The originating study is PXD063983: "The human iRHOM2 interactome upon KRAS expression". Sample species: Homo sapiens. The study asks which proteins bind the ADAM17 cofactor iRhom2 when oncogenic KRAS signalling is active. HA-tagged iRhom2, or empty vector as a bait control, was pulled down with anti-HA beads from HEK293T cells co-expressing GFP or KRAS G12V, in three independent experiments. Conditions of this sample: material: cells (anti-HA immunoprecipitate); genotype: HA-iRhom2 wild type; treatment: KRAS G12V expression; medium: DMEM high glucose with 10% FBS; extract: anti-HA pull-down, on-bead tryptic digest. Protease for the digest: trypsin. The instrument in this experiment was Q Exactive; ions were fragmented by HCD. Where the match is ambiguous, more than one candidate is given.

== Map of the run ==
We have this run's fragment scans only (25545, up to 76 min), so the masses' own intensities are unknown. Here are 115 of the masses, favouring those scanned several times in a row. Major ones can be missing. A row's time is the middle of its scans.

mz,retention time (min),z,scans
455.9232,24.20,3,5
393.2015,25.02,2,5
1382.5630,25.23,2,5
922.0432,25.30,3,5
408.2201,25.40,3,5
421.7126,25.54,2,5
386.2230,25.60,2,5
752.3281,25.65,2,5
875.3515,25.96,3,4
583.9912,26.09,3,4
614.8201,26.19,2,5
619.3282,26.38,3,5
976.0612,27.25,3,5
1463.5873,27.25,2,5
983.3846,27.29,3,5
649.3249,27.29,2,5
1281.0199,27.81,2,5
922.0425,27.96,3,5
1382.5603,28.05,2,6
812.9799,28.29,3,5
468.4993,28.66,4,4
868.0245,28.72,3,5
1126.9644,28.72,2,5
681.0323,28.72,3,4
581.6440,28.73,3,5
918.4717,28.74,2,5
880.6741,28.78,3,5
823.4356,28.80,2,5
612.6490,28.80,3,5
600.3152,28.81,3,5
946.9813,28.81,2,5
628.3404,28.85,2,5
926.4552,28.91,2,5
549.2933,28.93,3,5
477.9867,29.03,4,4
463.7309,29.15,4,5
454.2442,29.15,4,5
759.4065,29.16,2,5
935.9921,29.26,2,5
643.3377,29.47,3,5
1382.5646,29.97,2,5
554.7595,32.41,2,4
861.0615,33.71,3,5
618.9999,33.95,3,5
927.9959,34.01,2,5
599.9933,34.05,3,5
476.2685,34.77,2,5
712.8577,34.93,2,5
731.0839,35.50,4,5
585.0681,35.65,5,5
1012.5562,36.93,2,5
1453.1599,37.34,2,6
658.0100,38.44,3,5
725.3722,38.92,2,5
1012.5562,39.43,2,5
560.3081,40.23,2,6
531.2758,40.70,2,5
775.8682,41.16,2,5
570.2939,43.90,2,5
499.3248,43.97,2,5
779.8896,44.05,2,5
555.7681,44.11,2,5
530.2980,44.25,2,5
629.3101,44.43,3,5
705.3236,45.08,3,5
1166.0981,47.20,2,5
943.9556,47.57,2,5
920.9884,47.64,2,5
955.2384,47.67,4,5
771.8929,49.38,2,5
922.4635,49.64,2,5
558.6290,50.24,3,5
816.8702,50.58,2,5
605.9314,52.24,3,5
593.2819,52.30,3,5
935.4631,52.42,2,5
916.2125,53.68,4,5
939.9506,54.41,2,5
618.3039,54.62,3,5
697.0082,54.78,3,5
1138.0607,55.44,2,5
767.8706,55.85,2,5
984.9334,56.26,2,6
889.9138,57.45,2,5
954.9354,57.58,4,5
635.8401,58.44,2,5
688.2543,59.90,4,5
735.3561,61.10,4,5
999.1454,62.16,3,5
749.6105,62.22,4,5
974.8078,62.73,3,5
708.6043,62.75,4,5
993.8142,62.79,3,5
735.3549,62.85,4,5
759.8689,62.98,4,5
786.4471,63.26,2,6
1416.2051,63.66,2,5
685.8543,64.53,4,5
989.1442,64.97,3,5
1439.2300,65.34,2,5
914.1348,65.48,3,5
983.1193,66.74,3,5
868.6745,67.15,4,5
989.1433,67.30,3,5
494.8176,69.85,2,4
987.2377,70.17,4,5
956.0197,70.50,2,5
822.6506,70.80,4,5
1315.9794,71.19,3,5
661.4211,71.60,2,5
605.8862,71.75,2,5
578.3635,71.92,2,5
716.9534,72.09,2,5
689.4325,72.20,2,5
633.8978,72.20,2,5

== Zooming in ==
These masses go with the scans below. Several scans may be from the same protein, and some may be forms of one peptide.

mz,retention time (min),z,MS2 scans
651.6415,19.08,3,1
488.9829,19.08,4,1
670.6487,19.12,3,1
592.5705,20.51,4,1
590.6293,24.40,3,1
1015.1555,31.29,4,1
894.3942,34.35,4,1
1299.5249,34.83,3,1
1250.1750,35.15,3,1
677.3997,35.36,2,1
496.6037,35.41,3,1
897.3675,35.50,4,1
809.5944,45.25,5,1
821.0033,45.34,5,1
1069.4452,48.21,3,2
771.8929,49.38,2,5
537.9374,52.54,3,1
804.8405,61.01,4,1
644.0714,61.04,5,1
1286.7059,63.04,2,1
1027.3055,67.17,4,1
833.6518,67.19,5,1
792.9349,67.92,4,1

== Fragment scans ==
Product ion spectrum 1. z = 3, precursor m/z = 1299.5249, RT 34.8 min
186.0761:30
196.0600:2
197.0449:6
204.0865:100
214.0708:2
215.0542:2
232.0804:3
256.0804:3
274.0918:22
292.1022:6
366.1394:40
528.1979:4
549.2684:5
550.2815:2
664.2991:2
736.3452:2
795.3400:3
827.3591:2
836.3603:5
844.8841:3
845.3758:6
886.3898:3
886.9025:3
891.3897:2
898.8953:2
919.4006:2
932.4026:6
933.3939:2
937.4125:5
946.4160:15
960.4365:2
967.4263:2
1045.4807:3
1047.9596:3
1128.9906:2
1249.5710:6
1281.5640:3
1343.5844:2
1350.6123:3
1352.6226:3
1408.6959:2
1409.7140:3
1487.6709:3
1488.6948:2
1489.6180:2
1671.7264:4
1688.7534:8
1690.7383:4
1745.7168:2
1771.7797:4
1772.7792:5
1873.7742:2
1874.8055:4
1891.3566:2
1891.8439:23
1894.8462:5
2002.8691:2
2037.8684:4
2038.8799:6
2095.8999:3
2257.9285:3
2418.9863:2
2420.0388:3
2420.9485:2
Peak annotations: 549.2684 is y4, 664.2991 is y5 +D, 795.3400 is y6 +M, 932.4026 is y7 +H, 1045.4807 is y8 +L, 1249.5710 is y10 +GF, 1350.6123 is y11 +T, 1487.6709 is y12 +H, 186.0761 is HexNAc-H2O oxonium, 204.0865 is HexNAc oxonium, 274.0918 is NeuAc-H2O oxonium, 292.1022 is NeuAc oxonium, 366.1394 is HexHexNAc oxonium, 528.1979 is Hex2HexNAc oxonium, 844.8841 is Y0^2+, 946.4160 is Y1^2+, 1047.9596 is Y2^2+, 1128.9906 is Y3^2+, 1688.7534 is Y0, 1891.8439 is Y1, 2037.8684 is Y1+Fuc, 2418.9863 is Y4, 2038.8799 is Y1+Fuc 13C
Match: SNHTGFLHMDC[+57.0215]EIK, glycosylated (about 2206 Da of glycan, composition uncertain), taking the precursor as the M+2 isotope peak (confidence 90%)
Source protein: Inactive rhomboid protein 2 (RHBDF2, Q6PJF5)

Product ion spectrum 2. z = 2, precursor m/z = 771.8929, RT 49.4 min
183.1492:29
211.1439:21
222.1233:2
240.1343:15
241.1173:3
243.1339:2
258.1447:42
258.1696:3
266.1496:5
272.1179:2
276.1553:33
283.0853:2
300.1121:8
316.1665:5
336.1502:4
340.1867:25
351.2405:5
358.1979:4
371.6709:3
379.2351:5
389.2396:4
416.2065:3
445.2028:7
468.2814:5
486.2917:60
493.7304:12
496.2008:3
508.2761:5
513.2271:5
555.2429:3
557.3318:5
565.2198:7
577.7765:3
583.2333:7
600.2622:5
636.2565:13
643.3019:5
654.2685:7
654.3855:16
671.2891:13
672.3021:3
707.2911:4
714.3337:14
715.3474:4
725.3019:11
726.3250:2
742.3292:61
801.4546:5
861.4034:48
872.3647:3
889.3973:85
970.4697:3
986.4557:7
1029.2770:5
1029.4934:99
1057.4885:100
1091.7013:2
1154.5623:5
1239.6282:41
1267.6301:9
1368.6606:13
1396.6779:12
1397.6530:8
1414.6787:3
Peak annotations: no ion series assigned
Match: unassigned

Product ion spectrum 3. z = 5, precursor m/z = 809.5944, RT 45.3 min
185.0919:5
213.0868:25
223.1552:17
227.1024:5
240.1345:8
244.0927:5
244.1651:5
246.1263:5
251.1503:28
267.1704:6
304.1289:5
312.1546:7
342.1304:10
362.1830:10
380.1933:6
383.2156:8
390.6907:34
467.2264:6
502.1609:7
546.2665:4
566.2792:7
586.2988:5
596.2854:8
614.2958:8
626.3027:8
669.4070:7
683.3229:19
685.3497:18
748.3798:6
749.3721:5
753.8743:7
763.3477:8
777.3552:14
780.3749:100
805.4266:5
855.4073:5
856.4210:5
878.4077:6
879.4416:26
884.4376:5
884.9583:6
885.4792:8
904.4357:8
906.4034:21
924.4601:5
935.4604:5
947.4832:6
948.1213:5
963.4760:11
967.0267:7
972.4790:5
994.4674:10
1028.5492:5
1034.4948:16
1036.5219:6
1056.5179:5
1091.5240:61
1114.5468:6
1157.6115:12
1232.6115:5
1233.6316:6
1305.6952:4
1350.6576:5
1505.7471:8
Peak annotations: 383.2156 is y3 +HAR, 626.3027 is y5 +NE, 683.3229 is y6 +G, 780.3749 is y7 +P, 390.6907 is y7^2+, 879.4416 is y8 +V, 994.4674 is y9 +D, 1091.5240 is y10 +P, 546.2665 is y10^2+, 1505.7471 is y27^2+, 251.1503 is b2 +HL, 380.1933 is b3 +E, 467.2264 is b4 +S, 614.2958 is b5 +F, 777.3552 is b6 +Y, 906.4034 is b7 +E, 1034.4948 is b8 +K, 566.2792 is b9^2+ +P, 748.3798 is b13^2+, 763.3477 is y7-17, 362.1830 is b3-18, 596.2854 is b5-18, 223.1552 is a2, 586.2988 is a5, 878.4077 is a7, 185.0919 is int PD-28, 213.0868 is int PD, 227.1024 is int PE, 244.0927 is int NE, 312.1546 is int PDV, 342.1304 is int PED, 502.1609 is int PEDC[+57.0215]
Match: HLESFYEKPPPGLIKEDETKPEDC[+57.0215]IPDVPGNEHAR (confidence 90%)
Source protein: Retinitis pigmentosa 9 protein (RP9, Q8TA86)

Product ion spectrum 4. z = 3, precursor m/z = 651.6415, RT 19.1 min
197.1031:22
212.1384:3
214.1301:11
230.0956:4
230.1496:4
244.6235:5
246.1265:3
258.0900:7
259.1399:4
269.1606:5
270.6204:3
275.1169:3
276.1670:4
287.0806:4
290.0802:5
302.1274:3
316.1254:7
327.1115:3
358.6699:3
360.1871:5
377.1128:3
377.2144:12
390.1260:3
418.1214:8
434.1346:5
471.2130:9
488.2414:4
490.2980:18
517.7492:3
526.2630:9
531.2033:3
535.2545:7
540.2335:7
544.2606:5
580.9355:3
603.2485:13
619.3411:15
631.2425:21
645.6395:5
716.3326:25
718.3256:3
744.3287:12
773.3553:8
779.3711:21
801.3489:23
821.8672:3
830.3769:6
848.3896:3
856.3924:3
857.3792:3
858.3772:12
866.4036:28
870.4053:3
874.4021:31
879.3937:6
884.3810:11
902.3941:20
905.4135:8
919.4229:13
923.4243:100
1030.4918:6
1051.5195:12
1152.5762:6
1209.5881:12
Peak annotations: 276.1670 is y2 +TR, 377.2144 is y3 +T, 490.2980 is y4 +I, 619.3411 is y5 +E, 779.3711 is y6 +C[+57.0215], 866.4036 is y7 +S, 923.4243 is y8 +G, 1051.5195 is y9 +K, 526.2630 is y9^2+, 1152.5762 is y10 +T, 1209.5881 is y11 +G, 821.8672 is y14^2+ +C[+57.0215]C[+57.0215]I, 214.1301 is b2 +GR, 471.2130 is b4 +PC[+57.0215], 631.2425 is b5 +C[+57.0215], 316.1254 is b5^2+, 744.3287 is b6 +I, 801.3489 is b7 +G, 902.3941 is b8 +T, 1030.4918 is b9 +K, 544.2606 is b10^2+ +G, 259.1399 is y2-17, 360.1871 is y3-17, 848.3896 is y7-18, 905.4135 is y8-18, 517.7492 is y9-17^2+, 197.1031 is b2-17, 884.3810 is b8-18, 535.2545 is b10-18^2+, 830.3769 is b15-18^2+, 603.2485 is a5, 716.3326 is a6, 773.3553 is a7, 874.4021 is a8, 645.6395 is precursor-18^3+, 212.1384 is int TK-18, 230.0956 is int PC[+57.0215]-28, 230.1496 is int TK, 258.0900 is int PC[+57.0215], 290.0802 is int C[+57.0215]E, 377.1128 is int SC[+57.0215]E, 418.1214 is int PC[+57.0215]C[+57.0215], 434.1346 is int GSC[+57.0215]E, 531.2033 is int PC[+57.0215]C[+57.0215]I
Match: GRPC[+57.0215]C[+57.0215]IGTKGSC[+57.0215]EITTR (confidence 99%)
Source protein: Inactive rhomboid protein 2 (RHBDF2, Q6PJF5)

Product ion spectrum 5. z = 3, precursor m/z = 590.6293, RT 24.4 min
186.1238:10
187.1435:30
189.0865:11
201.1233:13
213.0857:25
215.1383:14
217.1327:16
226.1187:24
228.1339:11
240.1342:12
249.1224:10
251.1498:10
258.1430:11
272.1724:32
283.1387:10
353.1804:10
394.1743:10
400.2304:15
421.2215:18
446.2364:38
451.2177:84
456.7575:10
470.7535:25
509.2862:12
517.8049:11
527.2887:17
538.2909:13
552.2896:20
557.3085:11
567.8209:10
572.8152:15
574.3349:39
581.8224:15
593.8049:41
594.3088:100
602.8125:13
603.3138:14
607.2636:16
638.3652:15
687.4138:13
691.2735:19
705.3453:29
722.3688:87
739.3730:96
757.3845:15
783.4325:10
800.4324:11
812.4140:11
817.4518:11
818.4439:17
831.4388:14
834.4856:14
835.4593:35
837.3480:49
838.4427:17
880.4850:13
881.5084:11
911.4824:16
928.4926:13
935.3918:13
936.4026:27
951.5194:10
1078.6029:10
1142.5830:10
Peak annotations: 446.2364 is y4, 574.3349 is y5 +K, 687.4138 is y6 +I, 834.4856 is y7 +F, 1078.6029 is y9 +PF, 691.2735 is b6, 935.3918 is b8 +PF, 258.1430 is y2-17, 557.3085 is y5-17, 817.4518 is y7-17, 936.4026 is b8 13C
Match: TGDKEC[+57.0215]PFFIKGNQK as its M+1 isotope (confidence 90%)
Source protein: Retinitis pigmentosa 9 protein (RP9, Q8TA86)

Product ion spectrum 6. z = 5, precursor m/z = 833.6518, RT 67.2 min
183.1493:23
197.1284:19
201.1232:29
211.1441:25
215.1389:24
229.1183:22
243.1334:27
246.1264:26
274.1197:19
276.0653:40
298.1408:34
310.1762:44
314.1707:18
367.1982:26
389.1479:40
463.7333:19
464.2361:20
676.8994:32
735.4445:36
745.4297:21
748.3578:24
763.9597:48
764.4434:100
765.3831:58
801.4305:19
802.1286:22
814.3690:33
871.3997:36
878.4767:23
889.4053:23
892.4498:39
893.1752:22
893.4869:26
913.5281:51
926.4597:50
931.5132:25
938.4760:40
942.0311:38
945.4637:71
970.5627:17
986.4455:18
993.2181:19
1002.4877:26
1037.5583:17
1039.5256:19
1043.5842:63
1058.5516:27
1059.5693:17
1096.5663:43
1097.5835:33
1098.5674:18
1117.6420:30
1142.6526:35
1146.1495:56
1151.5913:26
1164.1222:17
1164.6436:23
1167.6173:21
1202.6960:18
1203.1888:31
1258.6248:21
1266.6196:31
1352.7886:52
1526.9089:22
Peak annotations: no ion series assigned
Match: unassigned

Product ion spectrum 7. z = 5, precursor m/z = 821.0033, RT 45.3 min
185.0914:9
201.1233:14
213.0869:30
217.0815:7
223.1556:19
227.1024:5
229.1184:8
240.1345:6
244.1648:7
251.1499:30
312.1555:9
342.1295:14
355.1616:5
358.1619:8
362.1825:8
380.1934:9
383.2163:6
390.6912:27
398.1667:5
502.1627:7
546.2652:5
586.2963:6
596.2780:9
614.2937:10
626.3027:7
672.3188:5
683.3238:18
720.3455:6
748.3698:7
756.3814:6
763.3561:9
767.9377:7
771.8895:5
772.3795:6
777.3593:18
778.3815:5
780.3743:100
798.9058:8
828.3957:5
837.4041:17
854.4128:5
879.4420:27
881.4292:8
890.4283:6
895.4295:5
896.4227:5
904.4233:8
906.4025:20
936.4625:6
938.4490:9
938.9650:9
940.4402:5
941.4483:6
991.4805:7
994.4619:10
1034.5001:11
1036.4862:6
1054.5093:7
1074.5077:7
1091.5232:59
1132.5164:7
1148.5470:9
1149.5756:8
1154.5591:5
Peak annotations: no ion series assigned
Match: no peptide assigned

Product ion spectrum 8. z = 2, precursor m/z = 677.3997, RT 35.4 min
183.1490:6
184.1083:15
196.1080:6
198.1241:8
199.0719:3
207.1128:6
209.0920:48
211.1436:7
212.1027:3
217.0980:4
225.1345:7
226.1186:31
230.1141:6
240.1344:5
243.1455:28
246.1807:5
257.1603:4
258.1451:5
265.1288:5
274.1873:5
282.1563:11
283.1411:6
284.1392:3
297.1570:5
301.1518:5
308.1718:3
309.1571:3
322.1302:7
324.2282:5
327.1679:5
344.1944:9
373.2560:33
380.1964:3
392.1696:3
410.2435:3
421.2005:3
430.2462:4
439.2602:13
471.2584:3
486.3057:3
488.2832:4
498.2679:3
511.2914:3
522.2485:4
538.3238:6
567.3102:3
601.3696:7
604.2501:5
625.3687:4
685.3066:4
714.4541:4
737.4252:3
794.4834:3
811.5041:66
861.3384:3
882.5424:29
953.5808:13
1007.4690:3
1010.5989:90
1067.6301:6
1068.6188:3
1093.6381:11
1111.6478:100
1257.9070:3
Peak annotations: 274.1873 is y2 +VR, 373.2560 is y3 +V, 488.2832 is y4 +D, 601.3696 is y5 +I, 714.4541 is y6 +I, 811.5041 is y7 +P, 882.5424 is y8 +A, 953.5808 is y9 +A, 1010.5989 is y10 +G, 1111.6478 is y11 +T, 243.1455 is b2 +NK, 344.1944 is b3 +T, 257.1603 is y2-17, 471.2584 is y4-17, 794.4834 is y7-17, 1093.6381 is y11-18, 225.1345 is b2-18, 226.1186 is b2-17, 327.1679 is b3-17, 183.1490 is int PI-28, 211.1436 is int PI, 212.1027 is int TGA-18, 230.1141 is int TGA, 240.1344 is int AAP, 297.1570 is int GAAP, 301.1518 is int TGAA, 324.2282 is int PII, 538.3238 is int PIIDV
Match: NKTGAAPIIDVVR (confidence 99%)
Source protein: Large ribosomal subunit protein uL15 (RPL27A, P46776)

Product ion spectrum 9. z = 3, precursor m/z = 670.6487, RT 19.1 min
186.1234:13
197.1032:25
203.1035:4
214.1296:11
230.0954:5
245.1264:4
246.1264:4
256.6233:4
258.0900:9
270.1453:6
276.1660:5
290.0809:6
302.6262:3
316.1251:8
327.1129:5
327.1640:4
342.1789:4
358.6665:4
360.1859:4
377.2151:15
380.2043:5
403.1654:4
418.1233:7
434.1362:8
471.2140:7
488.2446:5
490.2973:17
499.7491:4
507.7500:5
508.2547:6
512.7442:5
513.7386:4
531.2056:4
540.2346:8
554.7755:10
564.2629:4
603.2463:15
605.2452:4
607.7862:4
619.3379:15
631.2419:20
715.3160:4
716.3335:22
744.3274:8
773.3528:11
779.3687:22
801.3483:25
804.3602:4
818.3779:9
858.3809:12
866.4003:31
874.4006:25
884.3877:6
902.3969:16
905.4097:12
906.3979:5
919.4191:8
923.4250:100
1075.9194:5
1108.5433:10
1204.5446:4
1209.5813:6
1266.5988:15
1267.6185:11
Relative to scan 4, the neutral mass is about 57.02 Da heavier. Shared peaks include that scan's b8, y2, y3, y4, y5, y6, y7 and y8. Shifted by that mass, divided by the ion's charge: that scan's y9 to 1108.5433, y9^2+ to 554.7755, y10 to 1209.5813, y11 to 1266.5988.
Peak annotations: 276.1660 is y2 +TR, 377.2151 is y3 +T, 490.2973 is y4 +I, 619.3379 is y5 +E, 779.3687 is y6 +C[+57.0215], 866.4003 is y7 +S, 923.4250 is y8 +G, 1108.5433 is y9 +K[+57.0215], 554.7755 is y9^2+, 1209.5813 is y10 +T, 1266.5988 is y11 +G, 214.1296 is b2 +GR, 471.2140 is b4 +PC[+57.0215], 631.2419 is b5 +C[+57.0215], 316.1251 is b5^2+, 744.3274 is b6 +I, 801.3483 is b7 +G, 902.3969 is b8 +T, 360.1859 is y3-17, 905.4097 is y8-18, 906.3979 is y8-17, 197.1032 is b2-17, 884.3877 is b8-18, 564.2629 is b10-17^2+, 603.2463 is a5, 716.3335 is a6, 773.3528 is a7, 874.4006 is a8, 203.1035 is int TT, 230.0954 is int PC[+57.0215]-28, 258.0900 is int PC[+57.0215], 290.0809 is int C[+57.0215]E, 403.1654 is int C[+57.0215]EI, 418.1233 is int PC[+57.0215]C[+57.0215], 434.1362 is int GSC[+57.0215]E, 531.2056 is int PC[+57.0215]C[+57.0215]I
Match: GRPC[+57.0215]C[+57.0215]IGTK[+57.0215]GSC[+57.0215]EITTR (confidence 90%)
Source protein: Inactive rhomboid protein 2 (RHBDF2, Q6PJF5)

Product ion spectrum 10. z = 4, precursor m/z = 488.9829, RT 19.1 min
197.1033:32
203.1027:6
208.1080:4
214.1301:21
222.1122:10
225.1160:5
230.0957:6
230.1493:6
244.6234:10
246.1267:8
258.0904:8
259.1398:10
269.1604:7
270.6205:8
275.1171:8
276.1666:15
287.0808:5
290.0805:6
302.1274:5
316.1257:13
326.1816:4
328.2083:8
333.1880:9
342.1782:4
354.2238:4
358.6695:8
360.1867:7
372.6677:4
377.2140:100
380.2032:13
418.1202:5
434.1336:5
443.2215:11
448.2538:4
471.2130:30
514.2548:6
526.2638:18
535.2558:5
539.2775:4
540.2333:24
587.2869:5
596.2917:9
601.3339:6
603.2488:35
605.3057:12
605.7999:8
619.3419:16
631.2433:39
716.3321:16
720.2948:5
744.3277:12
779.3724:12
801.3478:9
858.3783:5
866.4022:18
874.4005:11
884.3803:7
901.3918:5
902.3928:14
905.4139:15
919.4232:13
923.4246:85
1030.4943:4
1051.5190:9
Same neutral mass as scan 4, at another charge and at about the same time. Shared peaks include scan 4's y2, y3, y5, y6, y7, y8, y9 and y9^2+.
Peak annotations: 276.1666 is y2 +TR, 377.2140 is y3 +T, 619.3419 is y5 +EI, 779.3724 is y6 +C[+57.0215], 866.4022 is y7 +S, 923.4246 is y8 +G, 1051.5190 is y9 +K, 526.2638 is y9^2+, 214.1301 is b2 +GR, 471.2130 is b4 +PC[+57.0215], 631.2433 is b5 +C[+57.0215], 316.1257 is b5^2+, 744.3277 is b6 +I, 372.6677 is b6^2+, 801.3478 is b7 +G, 902.3928 is b8 +T, 1030.4943 is b9 +K, 259.1398 is y2-17, 360.1867 is y3-17, 601.3339 is y5-18, 905.4139 is y8-18, 596.2917 is y11-18^2+, 197.1033 is b2-17, 884.3803 is b8-18, 535.2558 is b10-18^2+, 443.2215 is a4, 603.2488 is a5, 716.3321 is a6, 874.4005 is a8, 203.1027 is int TT, 230.0957 is int PC[+57.0215]-28, 230.1493 is int TK, 258.0904 is int PC[+57.0215], 290.0805 is int C[+57.0215]E, 418.1202 is int PC[+57.0215]C[+57.0215], 434.1336 is int GSC[+57.0215]E
Match: GRPC[+57.0215]C[+57.0215]IGTKGSC[+57.0215]EITTR (confidence 99%)
Source protein: Inactive rhomboid protein 2 (RHBDF2, Q6PJF5)

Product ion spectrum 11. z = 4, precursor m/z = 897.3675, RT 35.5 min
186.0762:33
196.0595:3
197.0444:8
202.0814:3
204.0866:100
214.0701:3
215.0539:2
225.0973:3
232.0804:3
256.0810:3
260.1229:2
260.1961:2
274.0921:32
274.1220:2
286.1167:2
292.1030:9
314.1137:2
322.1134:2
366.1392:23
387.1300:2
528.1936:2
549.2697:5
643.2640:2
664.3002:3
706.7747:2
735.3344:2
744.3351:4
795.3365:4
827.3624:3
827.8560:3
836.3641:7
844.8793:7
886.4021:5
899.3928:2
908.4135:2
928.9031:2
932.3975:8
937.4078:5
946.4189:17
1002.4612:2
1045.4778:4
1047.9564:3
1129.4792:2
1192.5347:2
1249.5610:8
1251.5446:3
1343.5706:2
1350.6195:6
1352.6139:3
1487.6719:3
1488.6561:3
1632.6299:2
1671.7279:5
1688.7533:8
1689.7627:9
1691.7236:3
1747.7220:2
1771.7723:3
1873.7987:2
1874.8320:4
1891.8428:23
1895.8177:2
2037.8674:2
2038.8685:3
Peak annotations: 260.1961 is y2 +IK, 549.2697 is y4 +C[+57.0215]E, 664.3002 is y5 +D, 795.3365 is y6 +M, 932.3975 is y7 +H, 1045.4778 is y8 +L, 1192.5347 is y9 +F, 1249.5610 is y10 +G, 1350.6195 is y11 +T, 1487.6719 is y12 +H, 744.3351 is y12^2+, 202.0814 is b2 +SN, 735.3344 is y12-18^2+, 322.1134 is b3-17, 706.7747 is b12-17^2+, 186.0762 is HexNAc-H2O oxonium, 204.0866 is HexNAc oxonium, 274.0921 is NeuAc-H2O oxonium, 292.1030 is NeuAc oxonium, 366.1392 is HexHexNAc oxonium, 528.1936 is Hex2HexNAc oxonium, 844.8793 is Y0^2+, 946.4189 is Y1^2+, 1047.9564 is Y2^2+, 1688.7533 is Y0, 1891.8428 is Y1, 2037.8674 is Y1+Fuc, 1689.7627 is Y0 13C, 2038.8685 is Y1+Fuc 13C
Match: SN[+1897.6821]HTGFLHMDC[+57.0215]EIK (confidence 90%)
Source protein: Inactive rhomboid protein 2 (RHBDF2, Q6PJF5)

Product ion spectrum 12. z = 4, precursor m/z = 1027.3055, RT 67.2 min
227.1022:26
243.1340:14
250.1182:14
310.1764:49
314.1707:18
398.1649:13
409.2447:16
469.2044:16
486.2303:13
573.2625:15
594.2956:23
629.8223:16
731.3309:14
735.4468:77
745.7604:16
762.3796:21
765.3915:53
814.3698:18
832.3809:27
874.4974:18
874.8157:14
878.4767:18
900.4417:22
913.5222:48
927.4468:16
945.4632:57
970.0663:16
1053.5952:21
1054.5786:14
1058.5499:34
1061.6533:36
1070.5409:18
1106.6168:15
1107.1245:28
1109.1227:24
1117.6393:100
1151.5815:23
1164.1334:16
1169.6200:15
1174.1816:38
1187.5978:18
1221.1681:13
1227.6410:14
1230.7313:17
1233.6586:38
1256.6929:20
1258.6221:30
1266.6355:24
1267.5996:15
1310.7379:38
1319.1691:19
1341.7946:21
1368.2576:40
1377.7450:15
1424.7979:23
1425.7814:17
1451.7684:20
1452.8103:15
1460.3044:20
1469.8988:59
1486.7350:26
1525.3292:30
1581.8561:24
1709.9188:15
Peak annotations: 310.1764 is y2 +YK, 409.2447 is y3 +V, 1341.7946 is y11, 1469.8988 is y12 +K, 735.4468 is y12^2+, 970.0663 is y16^2+, 1117.6393 is y19^2+ +PPT, 1174.1816 is y20^2+ +L, 1230.7313 is y21^2+ +I, 1310.7379 is y22^2+ +C[+57.0215], 1368.2576 is y23^2+ +D, 1424.7979 is y24^2+ +L, 1460.3044 is y25^2+ +A, 1054.5786 is y27^3+ +LE, 486.2303 is b5, 573.2625 is b6 +S, 731.3309 is b8 +GT, 832.3809 is b9 +T, 945.4632 is b10 +L, 1058.5499 is b11 +L, 1187.5978 is b12 +E, 594.2956 is b12^2+, 1258.6221 is b13 +A, 629.8223 is b13^2+, 1486.7350 is b15 +LD, 1319.1691 is b25^2+, 1109.1227 is y19-17^2+, 227.1022 is b2-17, 398.1649 is b4-17, 469.2044 is b5-17, 814.3698 is b9-18, 927.4468 is b10-18, 243.1340 is int LE, 314.1707 is int LEA
Match: KDGNASGTTLLEALDC[+57.0215]ILPPTRPTDKPLRLPLQDVYK (confidence 99%)
Source protein: Elongation factor 1-alpha 1 (EEF1A1, P68104) (or a close relative)

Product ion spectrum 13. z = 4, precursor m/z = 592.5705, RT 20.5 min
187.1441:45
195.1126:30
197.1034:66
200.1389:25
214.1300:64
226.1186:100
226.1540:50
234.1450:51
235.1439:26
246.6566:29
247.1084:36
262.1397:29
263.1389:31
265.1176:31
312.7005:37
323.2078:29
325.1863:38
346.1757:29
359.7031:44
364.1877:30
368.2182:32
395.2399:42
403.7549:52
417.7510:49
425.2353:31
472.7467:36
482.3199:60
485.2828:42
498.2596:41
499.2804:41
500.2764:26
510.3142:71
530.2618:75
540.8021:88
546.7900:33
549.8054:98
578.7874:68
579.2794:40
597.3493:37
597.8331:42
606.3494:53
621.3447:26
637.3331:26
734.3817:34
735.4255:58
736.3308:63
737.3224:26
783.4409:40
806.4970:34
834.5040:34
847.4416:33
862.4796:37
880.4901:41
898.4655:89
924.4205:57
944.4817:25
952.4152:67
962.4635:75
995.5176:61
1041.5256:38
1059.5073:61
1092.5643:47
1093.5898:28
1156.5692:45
Peak annotations: no ion series assigned
Match: unknown

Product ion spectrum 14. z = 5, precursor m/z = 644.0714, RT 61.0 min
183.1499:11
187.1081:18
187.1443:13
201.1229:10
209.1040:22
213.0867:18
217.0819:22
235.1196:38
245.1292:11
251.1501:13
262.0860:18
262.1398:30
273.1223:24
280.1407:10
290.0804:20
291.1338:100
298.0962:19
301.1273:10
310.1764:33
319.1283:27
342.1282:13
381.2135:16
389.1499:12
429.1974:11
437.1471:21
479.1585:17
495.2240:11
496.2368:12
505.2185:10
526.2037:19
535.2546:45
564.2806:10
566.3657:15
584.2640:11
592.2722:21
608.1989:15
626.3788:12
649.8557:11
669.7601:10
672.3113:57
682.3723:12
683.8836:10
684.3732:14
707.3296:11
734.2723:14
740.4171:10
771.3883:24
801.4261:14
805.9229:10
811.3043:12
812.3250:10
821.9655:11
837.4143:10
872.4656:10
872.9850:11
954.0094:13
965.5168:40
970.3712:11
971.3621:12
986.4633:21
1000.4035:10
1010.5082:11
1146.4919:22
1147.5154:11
Peak annotations: 262.1398 is y2 +DK, 535.2546 is y4 +C[+57.0215]L, 672.3113 is y5 +H, 771.3883 is y6 +V, 986.4633 is y8 +SQ, 1146.4919 is y9 +C[+57.0215], 319.1283 is b2 +[+26.0157]-EY, 479.1585 is b3 +C[+57.0215], 608.1989 is b4 +E, 707.3296 is y12-18^2+, 970.3712 is b15-18^2+, 291.1338 is a2, 389.1499 is int C[+57.0215]LD, 437.1471 is int C[+57.0215]EF, 505.2185 is int HGYF, 526.2037 is int HC[+57.0215]LD
Match: [+26.0157]-EYC[+57.0215]EFMHGYFHEEATLC[+57.0215]SQVHC[+57.0215]LDK (confidence 40%)
Source protein: Inactive rhomboid protein 2 (RHBDF2, Q6PJF5), if the peptide is right

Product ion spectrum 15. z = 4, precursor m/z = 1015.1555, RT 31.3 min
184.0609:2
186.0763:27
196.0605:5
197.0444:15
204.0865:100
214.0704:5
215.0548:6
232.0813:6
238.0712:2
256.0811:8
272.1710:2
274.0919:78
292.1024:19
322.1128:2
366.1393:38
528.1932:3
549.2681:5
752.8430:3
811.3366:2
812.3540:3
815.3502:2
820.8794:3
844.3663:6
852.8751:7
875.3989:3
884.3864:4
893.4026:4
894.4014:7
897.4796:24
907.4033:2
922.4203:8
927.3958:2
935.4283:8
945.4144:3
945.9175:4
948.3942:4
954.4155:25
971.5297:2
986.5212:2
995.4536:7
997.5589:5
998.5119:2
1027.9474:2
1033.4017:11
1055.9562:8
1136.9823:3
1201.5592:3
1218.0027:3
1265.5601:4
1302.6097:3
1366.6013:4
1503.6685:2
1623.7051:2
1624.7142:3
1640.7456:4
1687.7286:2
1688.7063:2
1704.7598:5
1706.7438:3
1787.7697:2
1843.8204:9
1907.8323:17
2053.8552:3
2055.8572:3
Peak annotations: 549.2681 is y4, 811.3366 is y6 +M[+15.9949]D, 948.3942 is y7 +H, 1265.5601 is y10 +GFL, 1366.6013 is y11 +T, 1503.6685 is y12 +H, 884.3864 is y7-64, 1201.5592 is y10-64, 1302.6097 is y11-64, 322.1128 is b3-17, 186.0763 is HexNAc-H2O oxonium, 204.0865 is HexNAc oxonium, 366.1393 is HexHexNAc oxonium, 528.1932 is Hex2HexNAc oxonium, 812.3540 is Y4^3+, 852.8751 is Y0^2+, 954.4155 is Y1^2+, 1055.9562 is Y2^2+, 1136.9823 is Y3^2+, 1218.0027 is Y4^2+, 1704.7598 is Y0, 1907.8323 is Y1
Match: SNHTGFLHM[+15.9949]DC[+57.0215]EIK carrying about 2353 Da of N-glycan of unsettled composition (confidence 90%)
Source protein: Inactive rhomboid protein 2 (RHBDF2, Q6PJF5)

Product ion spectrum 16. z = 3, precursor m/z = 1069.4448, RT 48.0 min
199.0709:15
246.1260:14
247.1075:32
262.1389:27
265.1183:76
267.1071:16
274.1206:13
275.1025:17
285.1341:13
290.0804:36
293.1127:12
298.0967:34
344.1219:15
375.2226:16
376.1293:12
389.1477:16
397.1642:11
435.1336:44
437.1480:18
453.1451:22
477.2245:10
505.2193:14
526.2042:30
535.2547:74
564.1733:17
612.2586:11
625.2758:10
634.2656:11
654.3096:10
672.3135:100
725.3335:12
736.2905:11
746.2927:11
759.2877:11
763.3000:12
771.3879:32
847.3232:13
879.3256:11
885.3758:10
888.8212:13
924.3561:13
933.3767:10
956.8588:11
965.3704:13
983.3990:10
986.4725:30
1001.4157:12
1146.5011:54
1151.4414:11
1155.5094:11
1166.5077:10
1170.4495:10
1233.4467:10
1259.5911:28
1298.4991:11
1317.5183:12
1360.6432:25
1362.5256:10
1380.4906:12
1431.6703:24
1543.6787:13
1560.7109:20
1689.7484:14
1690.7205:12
Peak annotations: 262.1389 is y2 +DK, 375.2226 is y3 +L, 535.2547 is y4 +C[+57.0215], 672.3135 is y5 +H, 771.3879 is y6 +V, 986.4725 is y8 +SQ, 1146.5011 is y9 +C[+57.0215], 1259.5911 is y10 +L, 1360.6432 is y11 +T, 1431.6703 is y12 +A, 1560.7109 is y13 +E, 1689.7484 is y14 +E, 293.1127 is b2 +EY, 453.1451 is b3 +C[+57.0215], 1233.4467 is b9, 1380.4906 is b10 +F, 759.2877 is b11^2+ +H, 654.3096 is y5-18, 1543.6787 is y13-17, 275.1025 is b2-18, 435.1336 is b3-18, 564.1733 is b4-18, 879.3256 is b13-18^2+, 965.3704 is b15-18^2+, 265.1183 is a2, 246.1260 is int LC[+57.0215]-28, 267.1071 is int HE, 274.1206 is int LC[+57.0215], 285.1341 is int FH, 290.0804 is int C[+57.0215]E, 298.0967 is int HC[+57.0215], 376.1293 is int C[+57.0215]SQ, 389.1477 is int C[+57.0215]LD, 397.1642 is int VHC[+57.0215], 437.1480 is int C[+57.0215]EF, 505.2193 is int HGYF, 526.2042 is int HC[+57.0215]LD
Match: EYC[+57.0215]EFM[+15.9949]HGYFHEEATLC[+57.0215]SQVHC[+57.0215]LDK (confidence 99%)
Source protein: Inactive rhomboid protein 2 (RHBDF2, Q6PJF5)

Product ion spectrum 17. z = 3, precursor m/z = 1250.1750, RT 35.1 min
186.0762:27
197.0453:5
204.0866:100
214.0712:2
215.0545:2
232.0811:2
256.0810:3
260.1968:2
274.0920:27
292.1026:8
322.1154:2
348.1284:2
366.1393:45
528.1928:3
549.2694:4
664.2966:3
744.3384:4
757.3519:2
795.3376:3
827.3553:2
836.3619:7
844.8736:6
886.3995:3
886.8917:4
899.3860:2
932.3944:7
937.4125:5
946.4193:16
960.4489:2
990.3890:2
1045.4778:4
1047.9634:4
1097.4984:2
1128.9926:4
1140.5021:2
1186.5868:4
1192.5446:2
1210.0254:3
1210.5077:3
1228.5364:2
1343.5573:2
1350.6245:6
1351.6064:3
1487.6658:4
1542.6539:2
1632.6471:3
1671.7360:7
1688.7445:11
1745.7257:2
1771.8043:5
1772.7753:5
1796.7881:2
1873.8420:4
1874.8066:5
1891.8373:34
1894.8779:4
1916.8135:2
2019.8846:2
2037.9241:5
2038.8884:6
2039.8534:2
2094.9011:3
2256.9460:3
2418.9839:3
Peak annotations: 260.1968 is y2 +IK, 549.2694 is y4 +C[+57.0215]E, 664.2966 is y5 +D, 795.3376 is y6 +M, 932.3944 is y7 +H, 1045.4778 is y8 +L, 1192.5446 is y9 +F, 1350.6245 is y11 +TG, 1487.6658 is y12 +H, 744.3384 is y12^2+, 757.3519 is b7, 1140.5021 is b10 +HMD, 1542.6539 is b13 +C[+57.0215]EI, 322.1154 is b3-17, 186.0762 is HexNAc-H2O oxonium, 204.0866 is HexNAc oxonium, 274.0920 is NeuAc-H2O oxonium, 292.1026 is NeuAc oxonium, 366.1393 is HexHexNAc oxonium, 528.1928 is Hex2HexNAc oxonium, 844.8736 is Y0^2+, 946.4193 is Y1^2+, 1047.9634 is Y2^2+, 1128.9926 is Y3^2+, 1210.0254 is Y4^2+, 1688.7445 is Y0, 1891.8373 is Y1, 2094.9011 is Y2, 2256.9460 is Y3, 2418.9839 is Y4
Match: SNHTGFLHMDC[+57.0215]EIK plus an N-glycan near 2060 Da; its composition is open (confidence 90%)
Source protein: Inactive rhomboid protein 2 (RHBDF2, Q6PJF5)

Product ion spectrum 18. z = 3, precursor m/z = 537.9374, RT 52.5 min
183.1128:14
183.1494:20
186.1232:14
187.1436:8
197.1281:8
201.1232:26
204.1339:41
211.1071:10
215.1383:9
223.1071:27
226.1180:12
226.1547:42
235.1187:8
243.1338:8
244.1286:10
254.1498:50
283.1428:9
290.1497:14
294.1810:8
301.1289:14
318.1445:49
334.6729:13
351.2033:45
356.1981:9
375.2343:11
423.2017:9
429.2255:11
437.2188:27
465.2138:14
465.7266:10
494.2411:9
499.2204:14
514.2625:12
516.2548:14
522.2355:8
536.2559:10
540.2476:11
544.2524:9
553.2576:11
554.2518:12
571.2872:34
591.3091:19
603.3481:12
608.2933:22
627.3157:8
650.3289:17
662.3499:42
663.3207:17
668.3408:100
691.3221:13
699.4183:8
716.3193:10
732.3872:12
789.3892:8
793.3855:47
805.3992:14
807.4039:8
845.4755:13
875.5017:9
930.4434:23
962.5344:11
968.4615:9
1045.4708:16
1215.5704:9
Peak annotations: 204.1339 is y2 +GK, 351.2033 is y3 +F, 514.2625 is y4 +Y, 571.2872 is y5 +G, 668.3408 is y6 +P, 334.6729 is y6^2+, 805.3992 is y7 +H, 968.4615 is y8 +Y, 254.1498 is b2 +[+26.0157]-IN, 807.4039 is b6, 186.1232 is y2-18, 499.2204 is b4-17, 627.3157 is b5-17, 789.3892 is b6-18, 226.1547 is a2, 318.1445 is int PGY, 429.2255 is int KYH, 465.2138 is int PGYF, 522.2355 is int PGYFG, 544.2524 is int DKYH
Match: [+26.0157]-INFDKYHPGYFGK (confidence 90%)
Source protein: Large ribosomal subunit protein uL15 (RPL27A, P46776)

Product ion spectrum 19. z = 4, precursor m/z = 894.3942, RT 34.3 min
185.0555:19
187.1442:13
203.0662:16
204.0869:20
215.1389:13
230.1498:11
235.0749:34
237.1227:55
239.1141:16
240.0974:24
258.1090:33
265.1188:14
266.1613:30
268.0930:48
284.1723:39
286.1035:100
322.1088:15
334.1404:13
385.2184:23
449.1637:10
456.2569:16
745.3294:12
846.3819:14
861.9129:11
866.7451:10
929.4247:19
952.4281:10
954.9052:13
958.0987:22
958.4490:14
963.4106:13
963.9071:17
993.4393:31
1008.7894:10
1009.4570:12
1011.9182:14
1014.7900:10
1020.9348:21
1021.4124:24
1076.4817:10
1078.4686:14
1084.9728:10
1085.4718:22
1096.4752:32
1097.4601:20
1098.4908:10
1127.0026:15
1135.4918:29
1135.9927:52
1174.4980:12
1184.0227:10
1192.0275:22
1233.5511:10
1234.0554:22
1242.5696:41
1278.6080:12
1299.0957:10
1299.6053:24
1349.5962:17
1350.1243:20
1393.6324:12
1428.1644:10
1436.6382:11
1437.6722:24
Peak annotations: no ion series assigned
Match: none found

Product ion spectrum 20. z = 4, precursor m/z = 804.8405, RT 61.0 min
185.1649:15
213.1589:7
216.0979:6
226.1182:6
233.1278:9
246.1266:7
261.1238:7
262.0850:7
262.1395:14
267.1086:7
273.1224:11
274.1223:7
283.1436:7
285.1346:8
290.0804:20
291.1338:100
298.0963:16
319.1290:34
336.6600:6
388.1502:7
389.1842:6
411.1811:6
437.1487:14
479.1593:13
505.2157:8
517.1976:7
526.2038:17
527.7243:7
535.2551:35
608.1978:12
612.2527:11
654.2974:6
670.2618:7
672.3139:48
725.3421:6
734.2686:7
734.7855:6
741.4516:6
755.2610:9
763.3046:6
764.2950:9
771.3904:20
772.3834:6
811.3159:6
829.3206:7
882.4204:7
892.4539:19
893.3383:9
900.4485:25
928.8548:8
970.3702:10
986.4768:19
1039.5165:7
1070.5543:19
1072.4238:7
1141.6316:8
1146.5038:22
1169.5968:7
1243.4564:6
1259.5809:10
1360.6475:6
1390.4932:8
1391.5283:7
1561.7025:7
Relative to scan 16, this peptide measures about 10.02 Da heavier. The peaks in common include that scan's y2, y4, y5, y6, y8, y9, y10 and y11. Shifted by that mass, divided by the ion's charge: scan 16's b9 to 1243.4564, b11^2+ to 764.2950.
Peak annotations: 262.1395 is y2 +DK, 535.2551 is y4 +C[+57.0215]L, 672.3139 is y5 +H, 336.6600 is y5^2+, 771.3904 is y6 +V, 986.4768 is y8 +SQ, 1146.5038 is y9 +C[+57.0215], 1259.5809 is y10 +L, 1360.6475 is y11 +T, 319.1290 is b2 +[+26.0157]-EY, 479.1593 is b3 +C[+57.0215], 608.1978 is b4 +E, 1243.4564 is b9, 764.2950 is b11^2+ +FH, 893.3383 is b13^2+ +EE, 928.8548 is b14^2+ +A, 654.2974 is y5-18, 882.4204 is y7-17, 970.3702 is b15-18^2+, 291.1338 is a2, 216.0979 is int SQ, 246.1266 is int LC[+57.0215]-28, 262.0850 is int C[+57.0215]E-28, 267.1086 is int HE, 274.1223 is int LC[+57.0215], 285.1346 is int FH, 290.0804 is int C[+57.0215]E, 298.0963 is int HC[+57.0215], 411.1811 is int HC[+57.0215]L, 437.1487 is int C[+57.0215]EF, 505.2157 is int HGYF
Match: [+26.0157]-EYC[+57.0215]EFMHGYFHEEATLC[+57.0215]SQVHC[+57.0215]LDK (confidence 90%)
Source protein: Inactive rhomboid protein 2 (RHBDF2, Q6PJF5)

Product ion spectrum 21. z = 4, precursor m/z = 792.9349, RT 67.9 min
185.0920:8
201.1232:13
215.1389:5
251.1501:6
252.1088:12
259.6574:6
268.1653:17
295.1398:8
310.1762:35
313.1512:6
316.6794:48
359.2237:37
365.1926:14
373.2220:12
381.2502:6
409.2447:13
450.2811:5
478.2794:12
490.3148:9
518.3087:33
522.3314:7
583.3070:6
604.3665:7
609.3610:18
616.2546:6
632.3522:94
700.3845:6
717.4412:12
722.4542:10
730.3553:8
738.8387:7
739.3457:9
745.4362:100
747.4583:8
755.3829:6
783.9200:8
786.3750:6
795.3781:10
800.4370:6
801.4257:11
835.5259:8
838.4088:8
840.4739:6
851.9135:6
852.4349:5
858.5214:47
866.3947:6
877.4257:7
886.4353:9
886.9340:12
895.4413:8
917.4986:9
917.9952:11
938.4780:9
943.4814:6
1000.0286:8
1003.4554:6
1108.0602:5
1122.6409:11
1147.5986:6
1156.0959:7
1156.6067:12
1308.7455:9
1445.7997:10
Peak annotations: 310.1762 is y2 +YK, 409.2447 is y3 +V, 522.3314 is y4 +L, 609.3610 is y5 +S, 835.5259 is y7 +LL, 1122.6409 is y10 +GTE, 1308.7455 is y12 +SV, 1445.7997 is y13 +H, 1000.0286 is y18^2+, 1156.0959 is y21^2+ +PSQ, 268.1653 is b3 +[+26.0157]-AGL, 381.2502 is b4 +L, 518.3087 is b5 +H, 259.6574 is b5^2+, 632.3522 is b6 +N, 316.6794 is b6^2+, 745.4362 is b7 +I, 373.2220 is b7^2+, 858.5214 is b8 +L, 490.3148 is a5, 717.4412 is a7, 185.0920 is int PS, 201.1232 is int LS, 251.1501 is int LH, 252.1088 is int HN, 295.1398 is int PSQ-18, 313.1512 is int PSQ, 365.1926 is int LHN, 478.2794 is int LLHN, 616.2546 is int PSQSTD, 1156.6067 is y21^2+ 13C
Match: [+26.0157]-AGLLHNILPSQSTDLHHSVGTELLSLVYK (confidence 85%)
Source protein: DNA-dependent protein kinase catalytic subunit (PRKDC, P78527)

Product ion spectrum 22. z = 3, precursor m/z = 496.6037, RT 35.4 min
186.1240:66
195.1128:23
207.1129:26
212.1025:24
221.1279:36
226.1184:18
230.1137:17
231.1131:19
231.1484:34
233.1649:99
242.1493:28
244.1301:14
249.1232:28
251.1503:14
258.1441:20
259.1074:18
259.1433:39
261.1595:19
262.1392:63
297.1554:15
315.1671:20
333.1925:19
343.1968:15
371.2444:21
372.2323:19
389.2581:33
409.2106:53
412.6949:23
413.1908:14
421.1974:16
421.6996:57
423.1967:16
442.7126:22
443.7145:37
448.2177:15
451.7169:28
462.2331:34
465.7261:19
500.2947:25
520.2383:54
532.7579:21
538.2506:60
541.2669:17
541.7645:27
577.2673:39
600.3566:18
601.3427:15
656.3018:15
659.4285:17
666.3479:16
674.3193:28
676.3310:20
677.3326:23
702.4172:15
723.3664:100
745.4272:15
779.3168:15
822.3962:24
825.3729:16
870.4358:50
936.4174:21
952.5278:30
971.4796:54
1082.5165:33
Peak annotations: 262.1392 is y2 +DK, 409.2106 is y3 +F, 538.2506 is y4 +E, 666.3479 is y5 +K, 723.3664 is y6 +G, 870.4358 is y7 +F, 971.4796 is y8 +T, 389.2581 is b3 +KFI, 244.1301 is y2-18, 520.2383 is y4-18, 1082.5165 is y9-17, 541.2669 is y9-18^2+, 541.7645 is y9-17^2+, 259.1433 is b2-17, 371.2444 is b3-18, 372.2323 is b3-17, 186.1240 is b3-18^2+, 500.2947 is b4-17, 600.3566 is b5-18, 601.3427 is b5-17, 212.1025 is int QT-18, 221.1279 is int TF-28, 230.1137 is int QT, 231.1131 is int TF-18, 233.1649 is int FI-28, 242.1493 is int IQ, 249.1232 is int TF, 258.1441 is int KE, 261.1595 is int FI, 297.1554 is int GKE-18, 315.1671 is int GKE, 333.1925 is int FGK, 343.1968 is int IQT, 462.2331 is int FGKE
Match: KFIQTFGKEFDK (confidence 99%)
Source protein: DNA-dependent protein kinase catalytic subunit (PRKDC, P78527)

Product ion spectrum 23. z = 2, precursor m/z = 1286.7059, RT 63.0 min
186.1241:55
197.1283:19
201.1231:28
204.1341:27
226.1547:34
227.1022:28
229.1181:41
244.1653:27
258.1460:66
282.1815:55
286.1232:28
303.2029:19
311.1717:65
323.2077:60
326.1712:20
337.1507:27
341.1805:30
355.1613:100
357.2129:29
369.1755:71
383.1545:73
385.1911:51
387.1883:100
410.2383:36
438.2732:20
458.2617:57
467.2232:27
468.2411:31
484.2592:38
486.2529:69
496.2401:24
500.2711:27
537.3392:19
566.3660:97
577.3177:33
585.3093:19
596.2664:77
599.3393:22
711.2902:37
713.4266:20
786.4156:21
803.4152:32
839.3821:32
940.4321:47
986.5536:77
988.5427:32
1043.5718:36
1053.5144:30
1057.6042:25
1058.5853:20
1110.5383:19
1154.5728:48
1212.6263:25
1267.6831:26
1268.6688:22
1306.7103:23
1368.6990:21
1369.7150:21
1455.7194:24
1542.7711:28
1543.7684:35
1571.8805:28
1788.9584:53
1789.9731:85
Peak annotations: 577.3177 is y5, 986.5536 is y9, 1057.6042 is y10 +A, 1788.9584 is y17, 229.1181 is b2 +VE, 387.1883 is b4 +TG, 486.2529 is b5 +V, 599.3393 is b6 +L, 357.2129 is y3-18, 458.2617 is y4-18, 369.1755 is b4-18, 468.2411 is b5-18, 201.1231 is a2, 258.1460 is int TGV, 286.1232 is int PGM, 311.1717 is int PVN, 385.1911 is int PGMV, 410.2383 is int PVNV, 484.2592 is int PGMVV, 585.3093 is int PGMVVT, 1789.9731 is y17 13C
Match: VETGVLK[+57.0215]PGMVVTFAPVNVTTEVK (confidence 40%)
Source protein: Elongation factor 1-alpha 1 (EEF1A1, P68104) (or a close relative), if the peptide is right

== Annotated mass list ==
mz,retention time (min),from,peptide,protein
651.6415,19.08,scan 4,GRPC[+57.0215]C[+57.0215]IGTKGSC[+57.0215]EITTR,RHBDF2
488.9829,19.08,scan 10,GRPC[+57.0215]C[+57.0215]IGTKGSC[+57.0215]EITTR,RHBDF2
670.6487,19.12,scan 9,GRPC[+57.0215]C[+57.0215]IGTK[+57.0215]GSC[+57.0215]EITTR,RHBDF2
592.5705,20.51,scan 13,unlabelled,-
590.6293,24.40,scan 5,TGDKEC[+57.0215]PFFIKGNQK as its M+1 isotope,RP9
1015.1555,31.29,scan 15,SNHTGFLHM[+15.9949]DC[+57.0215]EIK carrying about 2353 Da of N-glycan of unsettled composition,RHBDF2
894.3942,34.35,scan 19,unlabelled,-
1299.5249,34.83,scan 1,"SNHTGFLHMDC[+57.0215]EIK plus an N-glycan near 2206 Da; its composition is open, taking the precursor as the M+2 isotope peak",RHBDF2
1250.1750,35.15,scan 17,SNHTGFLHMDC[+57.0215]EIK carrying about 2060 Da of N-glycan of unsettled composition,RHBDF2
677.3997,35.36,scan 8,NKTGAAPIIDVVR,RPL27A
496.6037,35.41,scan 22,KFIQTFGKEFDK,PRKDC
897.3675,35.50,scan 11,SN[+1897.6821]HTGFLHMDC[+57.0215]EIK,RHBDF2
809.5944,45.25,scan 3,HLESFYEKPPPGLIKEDETKPEDC[+57.0215]IPDVPGNEHAR,RP9
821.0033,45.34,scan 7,unlabelled,-
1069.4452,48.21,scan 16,EYC[+57.0215]EFM[+15.9949]HGYFHEEATLC[+57.0215]SQVHC[+57.0215]LDK,RHBDF2
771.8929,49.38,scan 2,unlabelled,-
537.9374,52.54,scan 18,[+26.0157]-INFDKYHPGYFGK,RPL27A
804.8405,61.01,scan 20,[+26.0157]-EYC[+57.0215]EFMHGYFHEEATLC[+57.0215]SQVHC[+57.0215]LDK,RHBDF2
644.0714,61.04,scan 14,[+26.0157]-EYC[+57.0215]EFMHGYFHEEATLC[+57.0215]SQVHC[+57.0215]LDK (only a guess),"RHBDF2, if the peptide is right"
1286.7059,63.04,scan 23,VETGVLK[+57.0215]PGMVVTFAPVNVTTEVK (only a guess),"EEF1A1 (or a close relative), if the peptide is right"
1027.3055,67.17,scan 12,KDGNASGTTLLEALDC[+57.0215]ILPPTRPTDKPLRLPLQDVYK,EEF1A1 (or a close relative)
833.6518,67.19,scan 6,unlabelled,-
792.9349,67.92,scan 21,[+26.0157]-AGLLHNILPSQSTDLHHSVGTELLSLVYK,PRKDC

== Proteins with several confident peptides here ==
- Scans 1, 4, 9, 10, 11, 15, 16, 17 and 20: 3 peptides of Inactive rhomboid protein 2 (RHBDF2, Q6PJF5). These scans cover residues 583-638 of its 856 residues. Scan 14 may belong here too.
- Scans 3 and 5: 2 peptides of Retinitis pigmentosa 9 protein (RP9, Q8TA86). These scans cover residues 47-81 and 115-129 of its 221 residues.
- Scans 8 and 18: 2 peptides of Large ribosomal subunit protein uL15 (RPL27A, P46776). These scans cover residues 43-55 and 93-105 of its 148 residues.
- Scans 21 and 22: 2 peptides of DNA-dependent protein kinase catalytic subunit (PRKDC, P78527). These scans cover residues 1461-1489 and 3631-3642 of its 4128 residues.